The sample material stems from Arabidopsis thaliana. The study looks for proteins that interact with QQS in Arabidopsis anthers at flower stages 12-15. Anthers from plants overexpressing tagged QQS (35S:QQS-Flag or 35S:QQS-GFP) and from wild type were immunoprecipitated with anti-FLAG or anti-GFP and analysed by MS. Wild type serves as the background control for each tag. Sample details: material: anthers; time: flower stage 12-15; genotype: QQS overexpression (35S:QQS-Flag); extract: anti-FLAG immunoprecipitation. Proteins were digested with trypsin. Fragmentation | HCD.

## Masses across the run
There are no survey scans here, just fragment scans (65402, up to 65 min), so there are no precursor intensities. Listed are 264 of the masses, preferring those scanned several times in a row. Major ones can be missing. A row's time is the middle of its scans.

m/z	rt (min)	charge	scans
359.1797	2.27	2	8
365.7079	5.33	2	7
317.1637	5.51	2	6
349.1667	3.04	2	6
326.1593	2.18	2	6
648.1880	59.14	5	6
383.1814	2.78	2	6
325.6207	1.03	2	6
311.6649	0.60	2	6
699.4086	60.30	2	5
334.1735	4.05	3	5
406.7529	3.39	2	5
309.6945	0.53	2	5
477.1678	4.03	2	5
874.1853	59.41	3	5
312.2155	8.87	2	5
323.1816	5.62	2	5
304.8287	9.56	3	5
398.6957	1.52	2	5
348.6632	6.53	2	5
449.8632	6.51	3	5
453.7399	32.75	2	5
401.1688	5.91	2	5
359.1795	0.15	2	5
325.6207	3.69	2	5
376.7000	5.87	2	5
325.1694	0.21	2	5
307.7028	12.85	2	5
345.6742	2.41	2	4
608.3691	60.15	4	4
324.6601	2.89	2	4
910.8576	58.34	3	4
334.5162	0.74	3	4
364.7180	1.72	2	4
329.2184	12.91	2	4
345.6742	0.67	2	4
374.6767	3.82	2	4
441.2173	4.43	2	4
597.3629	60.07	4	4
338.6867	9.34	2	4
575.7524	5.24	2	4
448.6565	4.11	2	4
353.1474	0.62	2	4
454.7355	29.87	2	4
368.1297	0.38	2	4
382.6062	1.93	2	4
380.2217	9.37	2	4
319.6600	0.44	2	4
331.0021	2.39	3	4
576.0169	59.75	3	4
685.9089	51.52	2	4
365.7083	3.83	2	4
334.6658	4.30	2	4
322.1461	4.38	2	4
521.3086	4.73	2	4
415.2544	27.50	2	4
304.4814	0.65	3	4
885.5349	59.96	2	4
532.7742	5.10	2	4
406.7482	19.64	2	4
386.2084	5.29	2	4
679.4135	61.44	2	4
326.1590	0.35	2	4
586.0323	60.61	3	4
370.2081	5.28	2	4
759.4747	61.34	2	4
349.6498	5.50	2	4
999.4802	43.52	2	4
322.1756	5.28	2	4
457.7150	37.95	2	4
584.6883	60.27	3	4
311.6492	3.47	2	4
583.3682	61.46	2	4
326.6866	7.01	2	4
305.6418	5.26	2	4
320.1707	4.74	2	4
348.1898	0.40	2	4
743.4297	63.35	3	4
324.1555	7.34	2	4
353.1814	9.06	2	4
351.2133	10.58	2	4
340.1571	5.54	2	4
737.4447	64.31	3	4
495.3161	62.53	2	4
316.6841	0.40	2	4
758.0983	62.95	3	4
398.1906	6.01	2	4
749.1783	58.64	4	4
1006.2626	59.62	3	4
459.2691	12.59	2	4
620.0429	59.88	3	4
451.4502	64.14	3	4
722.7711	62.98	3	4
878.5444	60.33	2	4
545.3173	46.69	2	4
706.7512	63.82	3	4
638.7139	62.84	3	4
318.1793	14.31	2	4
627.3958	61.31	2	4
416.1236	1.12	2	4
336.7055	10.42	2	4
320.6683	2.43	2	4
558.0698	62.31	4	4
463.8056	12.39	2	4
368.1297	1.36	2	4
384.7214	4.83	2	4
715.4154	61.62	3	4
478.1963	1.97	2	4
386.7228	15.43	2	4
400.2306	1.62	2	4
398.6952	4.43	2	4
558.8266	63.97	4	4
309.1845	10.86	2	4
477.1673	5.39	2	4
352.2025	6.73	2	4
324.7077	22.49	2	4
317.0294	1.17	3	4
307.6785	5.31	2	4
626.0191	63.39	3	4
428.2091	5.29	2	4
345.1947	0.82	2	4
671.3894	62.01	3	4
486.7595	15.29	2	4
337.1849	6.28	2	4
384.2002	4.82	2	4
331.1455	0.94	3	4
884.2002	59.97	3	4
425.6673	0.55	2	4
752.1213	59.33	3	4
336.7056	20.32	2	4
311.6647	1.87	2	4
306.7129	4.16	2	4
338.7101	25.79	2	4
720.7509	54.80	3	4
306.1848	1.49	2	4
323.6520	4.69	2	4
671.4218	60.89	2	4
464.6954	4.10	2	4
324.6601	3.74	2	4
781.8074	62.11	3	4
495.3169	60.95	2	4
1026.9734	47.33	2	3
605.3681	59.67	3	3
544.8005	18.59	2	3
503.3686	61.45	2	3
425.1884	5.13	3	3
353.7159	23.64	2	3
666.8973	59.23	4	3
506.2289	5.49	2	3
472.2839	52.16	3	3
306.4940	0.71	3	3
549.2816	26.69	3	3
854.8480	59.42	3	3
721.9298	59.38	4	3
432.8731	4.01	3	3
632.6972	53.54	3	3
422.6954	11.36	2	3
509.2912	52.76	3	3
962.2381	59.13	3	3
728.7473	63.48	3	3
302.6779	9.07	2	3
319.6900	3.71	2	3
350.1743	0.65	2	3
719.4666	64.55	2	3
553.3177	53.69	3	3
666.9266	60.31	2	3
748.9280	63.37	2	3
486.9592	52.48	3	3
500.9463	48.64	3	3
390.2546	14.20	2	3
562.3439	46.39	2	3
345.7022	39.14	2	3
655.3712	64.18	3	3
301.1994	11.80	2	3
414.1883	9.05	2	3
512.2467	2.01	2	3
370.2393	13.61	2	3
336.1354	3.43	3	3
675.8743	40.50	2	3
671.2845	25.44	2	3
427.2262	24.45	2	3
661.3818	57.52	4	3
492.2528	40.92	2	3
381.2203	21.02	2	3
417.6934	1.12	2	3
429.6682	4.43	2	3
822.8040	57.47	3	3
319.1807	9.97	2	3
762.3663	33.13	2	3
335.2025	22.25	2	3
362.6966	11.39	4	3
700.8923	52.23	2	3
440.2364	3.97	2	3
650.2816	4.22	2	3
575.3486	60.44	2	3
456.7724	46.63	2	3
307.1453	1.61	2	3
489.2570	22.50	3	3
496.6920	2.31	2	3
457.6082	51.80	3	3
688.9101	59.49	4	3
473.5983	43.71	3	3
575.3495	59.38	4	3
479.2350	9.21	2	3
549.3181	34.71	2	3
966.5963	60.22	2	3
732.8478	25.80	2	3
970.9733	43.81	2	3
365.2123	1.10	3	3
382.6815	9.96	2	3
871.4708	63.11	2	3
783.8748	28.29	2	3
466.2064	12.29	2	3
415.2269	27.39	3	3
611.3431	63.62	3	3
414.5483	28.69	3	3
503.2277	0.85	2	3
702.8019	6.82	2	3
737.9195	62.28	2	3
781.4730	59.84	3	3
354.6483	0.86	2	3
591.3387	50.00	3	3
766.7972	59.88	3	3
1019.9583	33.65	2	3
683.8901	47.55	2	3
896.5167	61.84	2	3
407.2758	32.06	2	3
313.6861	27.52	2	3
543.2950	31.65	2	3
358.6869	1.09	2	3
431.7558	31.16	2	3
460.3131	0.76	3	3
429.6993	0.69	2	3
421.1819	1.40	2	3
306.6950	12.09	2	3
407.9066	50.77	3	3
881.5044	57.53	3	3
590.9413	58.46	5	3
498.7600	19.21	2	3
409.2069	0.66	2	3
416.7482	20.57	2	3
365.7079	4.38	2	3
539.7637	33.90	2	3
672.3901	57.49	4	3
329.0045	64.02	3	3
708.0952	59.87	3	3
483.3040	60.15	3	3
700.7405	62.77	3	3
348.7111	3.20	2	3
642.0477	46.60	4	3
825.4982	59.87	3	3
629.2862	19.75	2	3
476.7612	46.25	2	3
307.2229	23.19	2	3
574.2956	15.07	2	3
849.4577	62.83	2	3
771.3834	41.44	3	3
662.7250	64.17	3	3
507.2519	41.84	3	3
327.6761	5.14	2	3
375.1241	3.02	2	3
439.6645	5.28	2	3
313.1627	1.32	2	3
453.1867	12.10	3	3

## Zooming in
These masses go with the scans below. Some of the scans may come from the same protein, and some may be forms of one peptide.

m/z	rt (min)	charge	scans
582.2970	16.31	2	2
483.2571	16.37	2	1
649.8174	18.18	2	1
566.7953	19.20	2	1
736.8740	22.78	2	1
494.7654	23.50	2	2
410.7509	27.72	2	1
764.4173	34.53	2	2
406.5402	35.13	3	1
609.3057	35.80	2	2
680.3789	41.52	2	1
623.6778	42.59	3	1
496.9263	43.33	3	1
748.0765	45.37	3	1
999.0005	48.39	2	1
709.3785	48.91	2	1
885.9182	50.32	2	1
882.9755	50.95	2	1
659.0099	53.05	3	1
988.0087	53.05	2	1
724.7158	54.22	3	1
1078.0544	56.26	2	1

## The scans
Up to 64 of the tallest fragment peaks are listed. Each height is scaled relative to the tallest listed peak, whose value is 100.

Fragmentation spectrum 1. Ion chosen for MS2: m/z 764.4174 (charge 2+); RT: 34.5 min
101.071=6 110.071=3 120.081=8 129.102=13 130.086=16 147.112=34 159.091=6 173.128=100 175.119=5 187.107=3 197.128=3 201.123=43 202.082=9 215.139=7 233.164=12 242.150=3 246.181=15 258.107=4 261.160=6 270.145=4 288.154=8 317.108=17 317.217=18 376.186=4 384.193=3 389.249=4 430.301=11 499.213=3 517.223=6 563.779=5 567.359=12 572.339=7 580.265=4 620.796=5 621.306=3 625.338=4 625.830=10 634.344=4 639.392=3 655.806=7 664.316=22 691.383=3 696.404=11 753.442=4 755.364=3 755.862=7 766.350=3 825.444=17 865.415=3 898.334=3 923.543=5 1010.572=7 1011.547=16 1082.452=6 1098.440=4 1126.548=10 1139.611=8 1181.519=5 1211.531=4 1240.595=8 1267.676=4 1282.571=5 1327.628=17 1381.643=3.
Ranking:
- FLQESGLNHITIR (90%)
Protein: hypothetical protein (AT9943_LOCUS17567, A0A7G2F3G0)
Matched peaks: 233.164 -> a2; 625.830 -> y11-NH3++; 120.081 -> imm F; 1139.611 -> y10; 1010.572 -> y9; 261.160 -> b2; 101.071 -> imm Q; 175.119 -> y1; 923.543 -> y8; 389.249 -> y3; 625.338 -> y11-H2O++; 634.344 -> y11++; 753.442 -> y6; 1267.676 -> y11; 639.392 -> y5; 110.071 -> imm H
Another precursor seems to contribute: SLSNDWEEHLAVK [z=2] - 147.112 -> y1; 201.123 -> b2; 246.181 -> y2; 288.154 -> b3; 317.217 -> y3; 430.301 -> y4; 517.223 -> b5; 567.359 -> y5; 696.404 -> y6; 825.444 -> y7; 1098.440 -> b9; 1126.548 -> y9; 1211.531 -> b10; 1240.595 -> y10; 1282.571 -> b11; 1327.628 -> y11; 1381.643 -> b12

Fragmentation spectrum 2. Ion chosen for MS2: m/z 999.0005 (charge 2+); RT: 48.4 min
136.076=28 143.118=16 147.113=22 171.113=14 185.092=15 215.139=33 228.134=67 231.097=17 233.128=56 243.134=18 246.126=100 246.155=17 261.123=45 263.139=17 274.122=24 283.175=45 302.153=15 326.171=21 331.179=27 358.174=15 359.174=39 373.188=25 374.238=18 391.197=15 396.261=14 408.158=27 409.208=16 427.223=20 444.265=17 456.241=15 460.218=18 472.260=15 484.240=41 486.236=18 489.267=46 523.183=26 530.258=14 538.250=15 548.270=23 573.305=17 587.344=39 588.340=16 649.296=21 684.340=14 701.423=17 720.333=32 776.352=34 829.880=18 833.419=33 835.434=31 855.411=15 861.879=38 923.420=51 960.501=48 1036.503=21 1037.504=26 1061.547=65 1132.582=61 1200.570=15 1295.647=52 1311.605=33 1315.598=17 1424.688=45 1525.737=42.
Ranking:
- AVGMLTEYATGSDLVDQVK (99%)
Protein: Light-harvesting complex-like protein OHP2, chloroplastic (OHP2, Q9FEC1)
Matched peaks: 228.134 -> b3; 1061.547 -> y10; 1132.582 -> y11; 1295.647 -> y12; 960.501 -> y9; 489.267 -> y4; 1424.688 -> y13; 1525.737 -> y14; 359.174 -> b4; 136.076 -> imm Y; 331.179 -> a4; 1037.504 -> b10; 147.113 -> y1; 374.238 -> y3; 573.305 -> b6; 701.423 -> y6; 444.265 -> a5; 143.118 -> a2; 588.340 -> y5; 472.260 -> b5; 302.153 -> internal-GML; 684.340 -> b7-H2O; 171.113 -> b2

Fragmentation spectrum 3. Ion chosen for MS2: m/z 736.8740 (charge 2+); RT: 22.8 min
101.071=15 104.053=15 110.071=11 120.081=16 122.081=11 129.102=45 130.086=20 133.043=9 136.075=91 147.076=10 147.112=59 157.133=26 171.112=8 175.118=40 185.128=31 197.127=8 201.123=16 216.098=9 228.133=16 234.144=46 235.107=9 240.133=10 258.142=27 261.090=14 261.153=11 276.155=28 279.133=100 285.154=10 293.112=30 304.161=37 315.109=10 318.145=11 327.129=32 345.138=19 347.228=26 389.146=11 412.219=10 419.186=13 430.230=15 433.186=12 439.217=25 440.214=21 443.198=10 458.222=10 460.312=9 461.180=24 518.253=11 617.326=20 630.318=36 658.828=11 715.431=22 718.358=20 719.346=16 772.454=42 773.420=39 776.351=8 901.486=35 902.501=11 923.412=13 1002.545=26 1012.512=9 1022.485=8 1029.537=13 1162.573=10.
Ranking:
- VGGPC(cam)TEGPGTIISK (99%)
Protein: Protein transport protein SEC23 F (SEC23F, Q8VXX0)
Matched peaks: 147.112 -> y1; 234.144 -> y2; 129.102 -> a2; 772.454 -> y8; 630.318 -> y12++; 1002.545 -> y10; 347.228 -> y3; 715.431 -> y7; 130.086 -> y1-NH3; 658.828 -> y13++; 315.109 -> internal-GPC(cam); 1162.573 -> y11; 460.312 -> y4; 133.043 -> imm C(cam)

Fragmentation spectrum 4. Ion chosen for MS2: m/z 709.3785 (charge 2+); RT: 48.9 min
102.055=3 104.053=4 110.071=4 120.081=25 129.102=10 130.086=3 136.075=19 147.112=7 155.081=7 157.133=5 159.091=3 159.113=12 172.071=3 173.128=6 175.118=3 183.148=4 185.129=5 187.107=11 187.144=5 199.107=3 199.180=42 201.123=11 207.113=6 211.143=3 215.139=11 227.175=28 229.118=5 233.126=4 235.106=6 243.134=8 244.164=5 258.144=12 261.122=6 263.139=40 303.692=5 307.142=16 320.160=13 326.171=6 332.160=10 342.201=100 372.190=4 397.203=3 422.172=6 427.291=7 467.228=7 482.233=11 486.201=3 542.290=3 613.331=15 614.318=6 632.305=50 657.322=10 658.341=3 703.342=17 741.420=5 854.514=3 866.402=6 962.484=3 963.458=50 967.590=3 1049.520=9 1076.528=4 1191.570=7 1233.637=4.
Ranking:
- ILDLPYAPLDC(cam)K (90%)
Protein: Protein transport protein SEC23 F (SEC23F, Q8VXX0)
Matched peaks: 342.201 -> b3; 963.458 -> y8; 632.305 -> y5; 199.180 -> a2; 227.175 -> b2; 136.075 -> imm Y; 703.342 -> y6; 307.142 -> y2; 201.123 -> internal-LD-CO; 482.233 -> y8++; 129.102 -> y1-H2O; 332.160 -> internal-PYA; 657.322 -> internal-PYAPLD; 1191.570 -> y10; 147.112 -> y1; 207.113 -> internal-YA-CO; 235.106 -> internal-YA; 866.402 -> y7; 261.122 -> internal-PY; 326.171 -> internal-DLP; 422.172 -> y3; 229.118 -> internal-LD; 233.126 -> internal-PY-CO; 183.148 -> internal-LP-CO; 211.143 -> internal-LP; 130.086 -> y1-NH3; 486.201 -> internal-PLDC(cam)

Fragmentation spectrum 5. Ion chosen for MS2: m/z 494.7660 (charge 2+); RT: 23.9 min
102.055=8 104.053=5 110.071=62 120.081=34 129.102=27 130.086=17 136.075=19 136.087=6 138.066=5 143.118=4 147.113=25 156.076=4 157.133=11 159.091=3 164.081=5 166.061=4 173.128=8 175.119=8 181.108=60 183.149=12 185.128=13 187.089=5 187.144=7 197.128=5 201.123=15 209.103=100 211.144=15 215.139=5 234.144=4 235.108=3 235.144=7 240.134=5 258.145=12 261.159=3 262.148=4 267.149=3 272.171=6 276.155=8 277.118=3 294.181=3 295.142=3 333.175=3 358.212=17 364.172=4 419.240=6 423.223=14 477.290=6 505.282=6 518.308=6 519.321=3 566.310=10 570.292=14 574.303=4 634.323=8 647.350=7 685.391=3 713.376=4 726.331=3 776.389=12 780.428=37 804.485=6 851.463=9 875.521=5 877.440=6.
Ranking:
- HAPIFFEK (99%)
Protein: hypothetical protein (AT9943_LOCUS17567, A0A7G2F3G0)
Matched peaks: 209.103 -> b2; 110.071 -> imm H; 181.108 -> a2; 780.428 -> y6; 120.081 -> imm F; 129.102 -> y1-H2O; 147.113 -> y1; 130.086 -> y1-NH3; 358.212 -> internal-PIF; 211.144 -> internal-PI; 570.292 -> y4; 423.223 -> y3; 183.149 -> internal-PI-CO; 258.145 -> y2-H2O; 566.310 -> b5; 851.463 -> y7; 276.155 -> y2; 102.055 -> imm E; 634.323 -> internal-PIFFE; 505.282 -> internal-PIFF; 419.240 -> b4; 713.376 -> b6; 295.142 -> internal-FF; 267.149 -> internal-FF-CO; 261.159 -> internal-IF; 277.118 -> internal-FE

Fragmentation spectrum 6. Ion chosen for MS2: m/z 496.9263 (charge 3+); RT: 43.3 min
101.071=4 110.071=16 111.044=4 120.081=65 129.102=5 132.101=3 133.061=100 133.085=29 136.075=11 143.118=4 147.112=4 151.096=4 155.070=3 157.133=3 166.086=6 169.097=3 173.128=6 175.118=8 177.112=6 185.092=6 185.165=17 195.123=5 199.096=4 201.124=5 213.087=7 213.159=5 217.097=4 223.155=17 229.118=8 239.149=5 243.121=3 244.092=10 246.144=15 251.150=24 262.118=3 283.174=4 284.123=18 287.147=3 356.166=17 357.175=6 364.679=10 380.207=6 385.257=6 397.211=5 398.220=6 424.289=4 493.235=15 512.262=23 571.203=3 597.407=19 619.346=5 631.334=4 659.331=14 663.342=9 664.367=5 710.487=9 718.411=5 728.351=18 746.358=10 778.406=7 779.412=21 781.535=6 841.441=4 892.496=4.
Ranking:
- DQILDQLGLGSSSR (90%)
Protein: Protein transport protein SEC23 F (SEC23F, Q8VXX0)
Matched peaks: 493.235 -> y5; 244.092 -> b2; 663.342 -> y7; 175.118 -> y1; 357.175 -> b3; 101.071 -> imm Q

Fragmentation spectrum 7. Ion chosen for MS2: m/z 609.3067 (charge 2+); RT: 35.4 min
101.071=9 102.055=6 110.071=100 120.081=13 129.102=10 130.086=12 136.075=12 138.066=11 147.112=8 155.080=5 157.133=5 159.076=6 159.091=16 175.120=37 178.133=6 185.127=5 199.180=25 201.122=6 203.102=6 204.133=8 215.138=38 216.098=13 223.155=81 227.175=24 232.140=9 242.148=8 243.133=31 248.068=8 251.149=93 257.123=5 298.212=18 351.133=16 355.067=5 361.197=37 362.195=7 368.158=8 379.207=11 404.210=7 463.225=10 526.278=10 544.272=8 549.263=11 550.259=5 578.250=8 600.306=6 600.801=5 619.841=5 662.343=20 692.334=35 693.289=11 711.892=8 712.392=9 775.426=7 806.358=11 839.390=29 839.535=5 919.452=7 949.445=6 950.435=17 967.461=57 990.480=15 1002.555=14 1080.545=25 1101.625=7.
Ranking:
- HLQFPSFADR (99%)
Protein: hypothetical protein (AT9943_LOCUS17567, A0A7G2F3G0) (or a close relative)
Matched peaks: 110.071 -> imm H; 251.149 -> b2; 223.155 -> a2; 967.461 -> y8; 175.120 -> y1; 361.197 -> b3-H2O; 692.334 -> y6; 1080.545 -> y9; 950.435 -> y8-NH3; 120.081 -> imm F; 379.207 -> b3; 526.278 -> b4; 101.071 -> imm Q; 242.148 -> internal-LQ; 578.250 -> y5-NH3; 949.445 -> y8-H2O; 600.306 -> precursor-H2O++

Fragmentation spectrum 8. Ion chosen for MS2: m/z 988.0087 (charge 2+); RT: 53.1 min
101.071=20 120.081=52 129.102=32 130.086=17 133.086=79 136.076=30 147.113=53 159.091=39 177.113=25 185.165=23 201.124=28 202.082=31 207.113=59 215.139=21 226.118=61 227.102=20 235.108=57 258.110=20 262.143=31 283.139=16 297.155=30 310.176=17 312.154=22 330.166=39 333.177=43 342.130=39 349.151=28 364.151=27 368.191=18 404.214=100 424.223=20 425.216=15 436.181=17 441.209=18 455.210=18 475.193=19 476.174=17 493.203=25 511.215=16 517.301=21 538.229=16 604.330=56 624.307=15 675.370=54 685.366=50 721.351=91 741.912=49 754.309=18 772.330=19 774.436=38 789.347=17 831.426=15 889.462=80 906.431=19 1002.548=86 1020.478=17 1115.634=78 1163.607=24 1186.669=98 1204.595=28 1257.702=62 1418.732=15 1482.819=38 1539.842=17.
Ranking:
- SFNSGPQAALLDVASIAADK (99%)
Protein: Protein transport protein SEC23 F (SEC23F, Q8VXX0)
Matched peaks: 404.214 -> y4; 1186.669 -> y12; 1002.548 -> y10; 889.462 -> y9; 1115.634 -> y11; 1257.702 -> y13; 226.118 -> internal-PQ; 207.113 -> a2; 235.108 -> b2; 604.330 -> y6; 675.370 -> y7; 147.113 -> y1; 120.081 -> imm F; 741.912 -> y15++; 333.177 -> y3; 774.436 -> y8; 1482.819 -> y15; 129.102 -> y1-H2O; 262.143 -> y2; 202.082 -> internal-NS; 297.155 -> internal-PQA; 349.151 -> b3; 201.124 -> internal-SI; 493.203 -> b5; 517.301 -> y5; 258.110 -> internal-AAD; 101.071 -> imm Q; 772.330 -> b8-NH3; 475.193 -> b5-H2O; 368.191 -> internal-PQAA; 1539.842 -> y16; 476.174 -> b5-NH3; 130.086 -> y1-NH3; 789.347 -> b8; 436.181 -> b4; 283.139 -> internal-GPQ

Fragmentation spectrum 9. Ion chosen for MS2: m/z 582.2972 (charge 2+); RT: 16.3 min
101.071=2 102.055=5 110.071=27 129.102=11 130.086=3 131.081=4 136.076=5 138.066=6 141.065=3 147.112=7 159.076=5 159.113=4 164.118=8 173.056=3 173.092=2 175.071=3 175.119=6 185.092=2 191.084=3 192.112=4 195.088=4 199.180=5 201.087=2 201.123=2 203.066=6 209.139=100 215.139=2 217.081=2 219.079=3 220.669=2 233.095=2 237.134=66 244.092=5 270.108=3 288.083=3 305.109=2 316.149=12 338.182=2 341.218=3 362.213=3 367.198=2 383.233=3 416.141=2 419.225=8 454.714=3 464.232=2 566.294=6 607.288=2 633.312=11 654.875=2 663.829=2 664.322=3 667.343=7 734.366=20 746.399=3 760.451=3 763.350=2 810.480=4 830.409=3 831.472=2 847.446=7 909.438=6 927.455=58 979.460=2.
Ranking:
- SDLISNGETVK selected as M+1 (40%)
Protein: ATP-dependent (S)-NAD(P)H-hydrate dehydratase (At5g19150, Q94AF2), if the peptide is right
Matched peaks: 734.366 -> y7; 316.149 -> b3; 129.102 -> y1-H2O; 847.446 -> y8; 147.112 -> y1; 203.066 -> b2; 102.055 -> imm E; 175.071 -> a2; 130.086 -> y1-NH3

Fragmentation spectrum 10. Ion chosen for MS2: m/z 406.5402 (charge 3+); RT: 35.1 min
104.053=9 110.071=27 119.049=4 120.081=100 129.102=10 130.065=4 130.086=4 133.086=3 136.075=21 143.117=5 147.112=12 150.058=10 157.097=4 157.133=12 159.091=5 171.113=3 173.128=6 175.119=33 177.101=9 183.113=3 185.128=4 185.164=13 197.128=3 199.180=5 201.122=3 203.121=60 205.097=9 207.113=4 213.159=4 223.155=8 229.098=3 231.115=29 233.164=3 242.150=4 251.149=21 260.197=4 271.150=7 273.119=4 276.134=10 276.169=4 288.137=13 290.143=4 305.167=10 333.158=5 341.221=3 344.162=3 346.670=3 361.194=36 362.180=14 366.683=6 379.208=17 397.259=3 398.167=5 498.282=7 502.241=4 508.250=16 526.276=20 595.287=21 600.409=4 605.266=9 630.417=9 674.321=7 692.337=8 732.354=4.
The same neutral mass as scan 7, in a different charge state and at about the same time. Recurring here: that scan's b2, b3, b4, y1 and y6.
Ranking:
- HLQFPSFADR (99%)
Protein: hypothetical protein (AT9943_LOCUS17567, A0A7G2F3G0) (or a close relative)
Matched peaks: 120.081 -> imm F; 361.194 -> b3-H2O; 175.119 -> y1; 110.071 -> imm H; 251.149 -> b2; 595.287 -> y5; 526.276 -> b4; 379.208 -> b3; 508.250 -> y4; 362.180 -> b3-NH3; 276.134 -> internal-QF; 692.337 -> y6; 223.155 -> a2; 674.321 -> y6-H2O; 498.282 -> a4; 273.119 -> y2-NH3; 290.143 -> y2; 242.150 -> internal-LQ; 346.670 -> y6++

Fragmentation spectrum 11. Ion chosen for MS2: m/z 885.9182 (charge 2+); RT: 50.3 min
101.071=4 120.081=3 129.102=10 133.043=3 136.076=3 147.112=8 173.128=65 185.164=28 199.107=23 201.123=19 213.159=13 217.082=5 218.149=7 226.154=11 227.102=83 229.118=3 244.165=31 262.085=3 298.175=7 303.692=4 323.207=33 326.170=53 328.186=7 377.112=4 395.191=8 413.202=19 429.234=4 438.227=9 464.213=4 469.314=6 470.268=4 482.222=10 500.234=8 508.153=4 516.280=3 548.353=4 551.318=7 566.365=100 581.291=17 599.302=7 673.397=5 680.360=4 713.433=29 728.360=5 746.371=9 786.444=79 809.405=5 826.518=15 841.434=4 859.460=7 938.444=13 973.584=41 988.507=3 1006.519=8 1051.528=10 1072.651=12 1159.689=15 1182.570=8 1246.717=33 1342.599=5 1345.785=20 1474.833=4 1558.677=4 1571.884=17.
Ranking:
- VLDTC(cam)MIEEELGYAK (99%)
Protein: Protein transport protein SEC23 F (SEC23F, Q8VXX0)
Matched peaks: 185.164 -> a2; 201.123 -> y2-NH3; 213.159 -> b2; 938.444 -> y8; 1051.528 -> y9; 129.102 -> y1-H2O; 1182.570 -> y10; 147.112 -> y1; 328.186 -> b3; 218.149 -> y2; 551.318 -> y5; 809.405 -> y7; 1342.599 -> y11; 680.360 -> y6; 1558.677 -> y13; 429.234 -> b4; 136.076 -> imm Y; 133.043 -> imm C(cam)

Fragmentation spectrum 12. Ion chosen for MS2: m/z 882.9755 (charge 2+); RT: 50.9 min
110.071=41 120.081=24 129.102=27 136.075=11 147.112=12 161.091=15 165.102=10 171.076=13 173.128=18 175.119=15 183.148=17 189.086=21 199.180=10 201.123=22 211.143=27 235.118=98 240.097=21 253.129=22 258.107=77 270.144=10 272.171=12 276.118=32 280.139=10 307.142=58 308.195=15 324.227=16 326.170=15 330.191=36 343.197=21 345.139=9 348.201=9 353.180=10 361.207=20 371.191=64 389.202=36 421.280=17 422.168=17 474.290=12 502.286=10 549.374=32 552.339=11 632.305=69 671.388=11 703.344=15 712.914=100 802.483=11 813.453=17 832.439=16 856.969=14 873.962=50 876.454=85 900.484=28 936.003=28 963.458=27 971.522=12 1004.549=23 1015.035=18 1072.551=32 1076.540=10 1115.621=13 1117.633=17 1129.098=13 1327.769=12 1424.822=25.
Against scan 4, this peptide measures about 347.19 Da heavier. Shared peaks include scan 4's y1, y2, y3, y5, y6 and y8.
Ranking:
- HPLILDLPYAPLDC(cam)K (99%)
Protein: Protein transport protein SEC23 F (SEC23F, Q8VXX0)
Matched peaks: 235.118 -> b2; 632.305 -> y5; 307.142 -> y2; 873.962 -> precursor-H2O++; 110.071 -> imm H; 330.191 -> b3-H2O; 129.102 -> y1-H2O; 963.458 -> y8; 422.168 -> y3; 324.227 -> internal-PLI; 703.344 -> y6; 326.170 -> internal-DLP; 1115.621 -> b10-H2O; 147.112 -> y1; 671.388 -> b6-H2O; 552.339 -> internal-PLILD; 802.483 -> b7; 136.075 -> imm Y; 1076.540 -> y9; 348.201 -> b3
Another precursor seems to contribute: TSSLIDSAASSGGSPPILKPLFESQR [z=3] - 175.119 -> y1; 189.086 -> b2; 276.118 -> b3; 389.202 -> b4; 502.286 -> b5; 876.454 -> y7; 1004.549 -> y8; 1117.633 -> y9; 1327.769 -> y11; 1424.822 -> y12

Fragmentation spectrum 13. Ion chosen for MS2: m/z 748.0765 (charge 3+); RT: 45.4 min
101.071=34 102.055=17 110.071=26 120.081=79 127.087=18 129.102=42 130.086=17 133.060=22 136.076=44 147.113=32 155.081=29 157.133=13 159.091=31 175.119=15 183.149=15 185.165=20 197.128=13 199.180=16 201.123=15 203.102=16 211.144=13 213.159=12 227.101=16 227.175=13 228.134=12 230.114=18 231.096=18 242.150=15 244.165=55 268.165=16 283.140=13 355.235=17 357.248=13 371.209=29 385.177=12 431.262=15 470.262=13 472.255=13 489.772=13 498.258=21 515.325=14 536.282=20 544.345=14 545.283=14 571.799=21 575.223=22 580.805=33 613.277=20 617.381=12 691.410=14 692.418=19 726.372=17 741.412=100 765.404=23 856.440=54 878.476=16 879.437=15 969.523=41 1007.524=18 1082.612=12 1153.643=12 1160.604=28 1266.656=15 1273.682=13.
Ranking:
- GPIVLHDQTQALLDPETGLPK (99%)
Protein: Diphosphomevalonate decarboxylase MVD2, peroxisomal (MVD2, F4JCU3)
Matched peaks: 741.412 -> y7; 244.165 -> y2; 856.440 -> y8; 129.102 -> y1-H2O; 969.523 -> y9; 101.071 -> imm Q; 580.805 -> b11++; 147.113 -> y1; 155.081 -> b2; 371.209 -> y7++; 1160.604 -> b11; 110.071 -> imm H; 498.258 -> internal-PETGL; 571.799 -> b11-H2O++; 185.165 -> internal-IV-CO; 536.282 -> b10-H2O++; 127.087 -> a2; 231.096 -> internal-ET; 230.114 -> internal-QT; 130.086 -> y1-NH3; 102.055 -> imm E; 203.102 -> internal-ET-CO; 199.180 -> internal-LL-CO; 268.165 -> b3; 227.101 -> internal-PE; 183.149 -> internal-PI-CO; 545.283 -> b10++; 357.248 -> y3; 1273.682 -> b12; 211.144 -> internal-PI; 227.175 -> internal-LL; 472.255 -> b9-H2O++; 213.159 -> internal-IV; 1153.643 -> y11; 1082.612 -> y10; 617.381 -> b6

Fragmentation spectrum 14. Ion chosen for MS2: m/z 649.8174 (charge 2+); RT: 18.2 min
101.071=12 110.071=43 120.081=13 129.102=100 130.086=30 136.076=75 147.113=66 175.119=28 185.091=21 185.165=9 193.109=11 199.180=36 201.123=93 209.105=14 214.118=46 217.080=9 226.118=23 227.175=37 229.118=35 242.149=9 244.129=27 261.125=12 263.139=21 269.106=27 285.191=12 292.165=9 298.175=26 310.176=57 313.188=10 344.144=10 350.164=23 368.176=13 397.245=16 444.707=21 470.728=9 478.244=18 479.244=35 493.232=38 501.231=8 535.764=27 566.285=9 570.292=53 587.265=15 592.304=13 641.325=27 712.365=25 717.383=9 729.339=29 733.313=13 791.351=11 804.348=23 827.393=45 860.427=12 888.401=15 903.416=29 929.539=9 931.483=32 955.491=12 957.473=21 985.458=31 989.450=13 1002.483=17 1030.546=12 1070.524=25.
Ranking:
- DLDKDAAPYYK (99%)
Protein: Protein transport protein SEC23 F (SEC23F, Q8VXX0) (or a close relative)
Matched peaks: 129.102 -> y1-H2O; 201.123 -> a2; 136.076 -> imm Y; 147.113 -> y1; 310.176 -> y2; 570.292 -> y4; 827.393 -> y7; 229.118 -> b2; 130.086 -> y1-NH3; 729.339 -> b7; 244.129 -> internal-DK; 641.325 -> y5; 535.764 -> y9++; 1070.524 -> y9; 712.365 -> y6; 478.244 -> y8++; 587.265 -> b5; 592.304 -> y10++; 989.450 -> b9; 955.491 -> y8; 261.125 -> internal-PY; 344.144 -> b3; 292.165 -> y2-H2O

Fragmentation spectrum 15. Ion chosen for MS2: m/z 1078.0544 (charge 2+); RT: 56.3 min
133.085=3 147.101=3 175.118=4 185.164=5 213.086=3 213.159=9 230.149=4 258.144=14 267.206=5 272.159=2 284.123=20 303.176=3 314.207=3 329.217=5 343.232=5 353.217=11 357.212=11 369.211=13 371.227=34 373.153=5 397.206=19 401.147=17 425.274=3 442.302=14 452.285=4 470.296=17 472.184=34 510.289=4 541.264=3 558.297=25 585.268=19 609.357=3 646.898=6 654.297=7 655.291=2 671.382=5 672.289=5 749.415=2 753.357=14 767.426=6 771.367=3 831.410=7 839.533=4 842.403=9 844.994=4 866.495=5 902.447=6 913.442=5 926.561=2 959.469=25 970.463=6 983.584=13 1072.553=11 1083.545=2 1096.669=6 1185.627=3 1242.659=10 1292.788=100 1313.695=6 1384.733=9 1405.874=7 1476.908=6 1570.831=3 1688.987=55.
Ranking:
- C(pyrocam)TGVALSVAAGLLGAC(cam)LPGTGAR (70%)
Protein: Protein transport protein SEC23 F (SEC23F, Q8VXX0) (or a close relative), if the peptide is right
Matched peaks: 371.227 -> internal-VALS; 472.184 -> b5; 959.469 -> y10; 558.297 -> y6; 585.268 -> b6; 401.147 -> b4; 258.144 -> internal-TGV; 753.357 -> b8-H2O; 369.211 -> internal-LPGT; 1072.553 -> y11; 1242.659 -> y13; 842.403 -> b9; 1384.733 -> y15; 831.410 -> y8; 970.463 -> b11; 902.447 -> y9; 1313.695 -> y14; 671.382 -> y7; 373.153 -> a4; 913.442 -> b10; 175.118 -> y1; 1570.831 -> y17; 771.367 -> b8; 303.176 -> y3; 1185.627 -> y12; 272.159 -> internal-ALS; 1083.545 -> b12

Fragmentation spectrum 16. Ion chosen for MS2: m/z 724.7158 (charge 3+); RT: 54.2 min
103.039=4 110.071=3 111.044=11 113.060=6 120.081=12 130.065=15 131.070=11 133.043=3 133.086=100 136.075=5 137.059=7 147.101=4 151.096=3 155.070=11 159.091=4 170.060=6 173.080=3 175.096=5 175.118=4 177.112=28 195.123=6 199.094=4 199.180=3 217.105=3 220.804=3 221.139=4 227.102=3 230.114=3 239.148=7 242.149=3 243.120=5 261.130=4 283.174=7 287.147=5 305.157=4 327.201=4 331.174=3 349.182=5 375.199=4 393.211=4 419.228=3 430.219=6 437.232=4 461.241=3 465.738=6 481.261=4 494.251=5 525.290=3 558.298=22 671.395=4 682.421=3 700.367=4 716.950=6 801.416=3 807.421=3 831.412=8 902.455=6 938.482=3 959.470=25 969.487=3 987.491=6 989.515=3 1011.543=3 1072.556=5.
Ranking:
- C(cam)TGVALSVAAGLLGAC(cam)LPGTGAR (90%)
Protein: Protein transport protein SEC23 F (SEC23F, Q8VXX0) (or a close relative)
Matched peaks: 959.470 -> y10; 558.298 -> y6; 831.412 -> y8; 987.491 -> b11; 902.455 -> y9; 1072.556 -> y11; 175.118 -> y1; 133.043 -> a1; 969.487 -> b11-H2O; 461.241 -> y5

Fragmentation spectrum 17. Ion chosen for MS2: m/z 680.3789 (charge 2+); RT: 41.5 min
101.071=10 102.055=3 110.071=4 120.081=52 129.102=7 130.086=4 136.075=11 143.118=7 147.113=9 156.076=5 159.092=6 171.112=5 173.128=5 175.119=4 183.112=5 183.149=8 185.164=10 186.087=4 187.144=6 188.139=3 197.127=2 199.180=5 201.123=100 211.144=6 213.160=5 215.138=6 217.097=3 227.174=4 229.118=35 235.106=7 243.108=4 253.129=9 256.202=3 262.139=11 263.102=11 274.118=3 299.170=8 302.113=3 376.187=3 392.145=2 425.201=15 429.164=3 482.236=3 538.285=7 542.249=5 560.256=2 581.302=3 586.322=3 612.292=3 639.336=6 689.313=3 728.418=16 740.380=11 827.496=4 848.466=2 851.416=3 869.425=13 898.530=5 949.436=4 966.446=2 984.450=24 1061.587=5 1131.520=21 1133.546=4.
Ranking:
- IGQYAVPILEEK (85%)
Protein: hypothetical protein (AT9943_LOCUS17567, A0A7G2F3G0)
Matched peaks: 728.418 -> y6; 136.075 -> imm Y; 101.071 -> imm Q; 147.113 -> y1; 299.170 -> b3; 129.102 -> y1-H2O; 143.118 -> a2; 898.530 -> y8; 1061.587 -> y9; 171.112 -> b2; 130.086 -> y1-NH3; 827.496 -> y7; 102.055 -> imm E; 586.322 -> y10-H2O++

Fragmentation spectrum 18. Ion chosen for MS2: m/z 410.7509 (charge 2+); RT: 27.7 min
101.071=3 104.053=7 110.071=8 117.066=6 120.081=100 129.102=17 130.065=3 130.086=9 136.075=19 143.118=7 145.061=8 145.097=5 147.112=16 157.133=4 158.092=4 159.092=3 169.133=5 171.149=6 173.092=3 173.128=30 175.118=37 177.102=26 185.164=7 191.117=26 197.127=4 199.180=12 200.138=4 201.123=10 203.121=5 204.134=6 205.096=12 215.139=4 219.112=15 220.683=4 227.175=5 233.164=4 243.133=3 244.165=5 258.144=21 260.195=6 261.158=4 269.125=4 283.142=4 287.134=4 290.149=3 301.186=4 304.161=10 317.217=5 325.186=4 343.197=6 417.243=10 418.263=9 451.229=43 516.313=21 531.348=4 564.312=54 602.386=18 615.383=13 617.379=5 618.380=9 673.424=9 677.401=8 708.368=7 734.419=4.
Ranking:
- FAAISALK (99%)
Protein: ATP-dependent (S)-NAD(P)H-hydrate dehydratase (At5g19150, Q94AF2)
Matched peaks: 120.081 -> imm F; 191.117 -> a2; 602.386 -> y6; 129.102 -> y1-H2O; 147.112 -> y1; 219.112 -> b2; 201.123 -> y4-NH3++; 673.424 -> y7; 130.086 -> y1-NH3; 418.263 -> y4; 260.195 -> y2; 343.197 -> internal-AAIS; 531.348 -> y5; 290.149 -> b3

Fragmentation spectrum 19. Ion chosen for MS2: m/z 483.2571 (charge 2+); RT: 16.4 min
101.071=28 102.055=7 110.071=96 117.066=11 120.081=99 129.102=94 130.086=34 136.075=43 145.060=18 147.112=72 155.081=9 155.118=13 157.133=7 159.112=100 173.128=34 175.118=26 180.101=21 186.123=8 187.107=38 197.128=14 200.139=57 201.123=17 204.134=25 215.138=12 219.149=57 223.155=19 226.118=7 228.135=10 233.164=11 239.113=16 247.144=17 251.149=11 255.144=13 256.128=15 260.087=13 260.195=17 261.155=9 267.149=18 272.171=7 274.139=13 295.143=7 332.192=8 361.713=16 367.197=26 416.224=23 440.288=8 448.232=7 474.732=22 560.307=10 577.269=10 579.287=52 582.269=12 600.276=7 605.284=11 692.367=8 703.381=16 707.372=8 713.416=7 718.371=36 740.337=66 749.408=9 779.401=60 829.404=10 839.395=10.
Ranking:
- SVSIYGSPR (99%)
Protein: ATP-dependent (S)-NAD(P)H-hydrate dehydratase (At5g19150, Q94AF2)
Matched peaks: 159.112 -> a2; 779.401 -> y7; 579.287 -> y5; 136.075 -> imm Y; 187.107 -> b2; 175.118 -> y1; 416.224 -> y4; 256.128 -> b3-H2O; 255.144 -> y2-NH3; 274.139 -> b3; 692.367 -> y6; 272.171 -> y2

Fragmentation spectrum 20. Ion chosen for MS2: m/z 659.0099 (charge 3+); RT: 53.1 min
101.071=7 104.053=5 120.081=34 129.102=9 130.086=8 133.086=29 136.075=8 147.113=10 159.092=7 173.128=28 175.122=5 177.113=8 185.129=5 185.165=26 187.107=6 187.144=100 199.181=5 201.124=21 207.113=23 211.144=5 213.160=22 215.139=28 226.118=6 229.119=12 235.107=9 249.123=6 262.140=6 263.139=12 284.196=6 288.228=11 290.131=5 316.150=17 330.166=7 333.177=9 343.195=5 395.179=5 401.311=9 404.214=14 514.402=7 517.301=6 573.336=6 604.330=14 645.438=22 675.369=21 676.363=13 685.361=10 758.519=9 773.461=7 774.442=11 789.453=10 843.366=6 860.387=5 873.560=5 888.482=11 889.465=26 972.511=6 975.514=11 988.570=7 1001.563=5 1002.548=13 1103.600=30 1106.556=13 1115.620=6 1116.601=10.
The same neutral mass as scan 8, in a different charge state and at about the same time. Recurring here: scan 8's y4, y5, y6, y7, y8, y9, y10 and y11.
Ranking:
- SFNSGPQAALLDVASIAADK (99%)
Protein: Protein transport protein SEC23 F (SEC23F, Q8VXX0)
Matched peaks: 120.081 -> imm F; 889.465 -> y9; 207.113 -> a2; 675.369 -> y7; 316.150 -> y3-NH3; 604.330 -> y6; 404.214 -> y4; 1002.548 -> y10; 774.442 -> y8; 147.113 -> y1; 235.107 -> b2; 129.102 -> y1-H2O; 333.177 -> y3; 130.086 -> y1-NH3; 101.071 -> imm Q; 517.301 -> y5; 1115.620 -> y11; 843.366 -> b9-NH3; 262.140 -> y2; 860.387 -> b9

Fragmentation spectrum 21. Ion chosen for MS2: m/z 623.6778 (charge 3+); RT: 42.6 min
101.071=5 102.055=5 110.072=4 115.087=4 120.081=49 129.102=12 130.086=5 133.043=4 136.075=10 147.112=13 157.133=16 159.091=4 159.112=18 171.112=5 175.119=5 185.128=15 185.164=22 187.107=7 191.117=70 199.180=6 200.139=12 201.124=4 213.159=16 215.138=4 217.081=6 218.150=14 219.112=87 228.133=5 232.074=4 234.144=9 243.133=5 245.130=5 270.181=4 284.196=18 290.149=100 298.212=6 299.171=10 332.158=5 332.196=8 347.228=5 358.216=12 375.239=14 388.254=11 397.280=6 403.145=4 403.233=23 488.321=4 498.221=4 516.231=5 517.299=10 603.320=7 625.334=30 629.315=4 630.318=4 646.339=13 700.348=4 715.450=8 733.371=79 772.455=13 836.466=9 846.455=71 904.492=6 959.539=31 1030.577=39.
Against scan 3, the neutral mass is about 396.28 Da heavier. The peaks in common include that scan's y1, y2, y3, y8 and y12++.
Ranking:
- IVALVGGPC(cam)TEGPGTIISK (90%)
Protein: Protein transport protein SEC23 F (SEC23F, Q8VXX0)
Matched peaks: 185.164 -> a2; 284.196 -> b3; 213.159 -> b2; 772.455 -> y8; 147.112 -> y1; 129.102 -> y1-H2O; 234.144 -> y2; 397.280 -> b4; 102.055 -> imm E; 347.228 -> y3; 130.086 -> y1-NH3; 630.318 -> y12++; 133.043 -> imm C(cam)

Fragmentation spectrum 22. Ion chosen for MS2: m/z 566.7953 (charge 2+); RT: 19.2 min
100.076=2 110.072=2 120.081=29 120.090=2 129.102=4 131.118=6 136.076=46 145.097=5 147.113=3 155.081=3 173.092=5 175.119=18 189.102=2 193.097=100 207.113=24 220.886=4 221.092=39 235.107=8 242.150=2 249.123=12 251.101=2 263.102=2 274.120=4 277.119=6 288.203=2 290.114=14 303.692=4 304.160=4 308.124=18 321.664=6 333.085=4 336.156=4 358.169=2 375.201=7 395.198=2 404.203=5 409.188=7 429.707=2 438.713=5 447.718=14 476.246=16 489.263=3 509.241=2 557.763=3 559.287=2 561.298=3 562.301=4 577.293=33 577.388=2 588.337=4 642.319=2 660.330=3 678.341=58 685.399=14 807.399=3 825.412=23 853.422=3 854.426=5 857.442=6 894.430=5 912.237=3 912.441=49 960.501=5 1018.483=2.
Ranking:
- ATGSDLVDQVK (45%)
Protein: Light-harvesting complex-like protein OHP2, chloroplastic (OHP2, Q9FEC1), if the peptide is right
Matched peaks: 960.501 -> y9; 145.097 -> a2; 173.092 -> b2; 129.102 -> y1-H2O; 588.337 -> y5; 489.263 -> y4; 147.113 -> y1; 155.081 -> b2-H2O

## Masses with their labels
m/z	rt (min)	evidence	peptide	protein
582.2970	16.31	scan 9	SDLISNGETVK selected as M+1 (only a guess)	At5g19150, if the peptide is right
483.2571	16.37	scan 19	SVSIYGSPR	At5g19150
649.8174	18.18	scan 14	DLDKDAAPYYK	SEC23F (or a close relative)
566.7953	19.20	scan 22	ATGSDLVDQVK (only a guess)	OHP2, if the peptide is right
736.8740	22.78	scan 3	VGGPC(cam)TEGPGTIISK	SEC23F
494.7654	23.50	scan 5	HAPIFFEK	hypothetical protein (A0A7G2F3G0)
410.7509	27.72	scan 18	FAAISALK	At5g19150
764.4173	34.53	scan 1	FLQESGLNHITIR	hypothetical protein (A0A7G2F3G0)
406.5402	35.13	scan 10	HLQFPSFADR	hypothetical protein (A0A7G2F3G0) (or a close relative)
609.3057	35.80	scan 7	HLQFPSFADR	hypothetical protein (A0A7G2F3G0) (or a close relative)
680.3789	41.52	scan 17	IGQYAVPILEEK	hypothetical protein (A0A7G2F3G0)
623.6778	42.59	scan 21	IVALVGGPC(cam)TEGPGTIISK	SEC23F
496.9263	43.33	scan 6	DQILDQLGLGSSSR	SEC23F
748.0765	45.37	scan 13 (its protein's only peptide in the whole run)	GPIVLHDQTQALLDPETGLPK	MVD2 (rests on one peptide)
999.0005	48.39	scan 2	AVGMLTEYATGSDLVDQVK	OHP2
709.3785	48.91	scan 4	ILDLPYAPLDC(cam)K	SEC23F
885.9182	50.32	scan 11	VLDTC(cam)MIEEELGYAK	SEC23F
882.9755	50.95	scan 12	HPLILDLPYAPLDC(cam)K	SEC23F
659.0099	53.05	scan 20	SFNSGPQAALLDVASIAADK	SEC23F
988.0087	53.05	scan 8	SFNSGPQAALLDVASIAADK	SEC23F
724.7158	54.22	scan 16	C(cam)TGVALSVAAGLLGAC(cam)LPGTGAR	SEC23F (or a close relative)
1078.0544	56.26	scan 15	C(pyrocam)TGVALSVAAGLLGAC(cam)LPGTGAR (uncertain)	SEC23F (or a close relative), if the peptide is right

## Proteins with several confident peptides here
- Scans 1, 5, 7, 10 and 17: 4 peptides of hypothetical protein (AT9943_LOCUS17567, A0A7G2F3G0). These scans cover residues 64-71, 305-314, 566-578 and 587-598 of its 752 residues. 1 of the peptides could also come from a close relative.
- Scans 3, 4, 6, 8, 11, 12, 14, 16, 20 and 21: 9 peptides of Protein transport protein SEC23 F (SEC23F, Q8VXX0). These scans cover residues 52-66, 139-153, 203-216, 273-314, 325-335 and 637-656 of its 772 residues. 2 of the peptides could also come from a close relative. Scan 15 may belong here too.
- Scans 18 and 19: 2 peptides of ATP-dependent (S)-NAD(P)H-hydrate dehydratase (At5g19150, Q94AF2). These scans cover residues 91-98 and 276-284 of its 365 residues. Scan 9 may belong here too.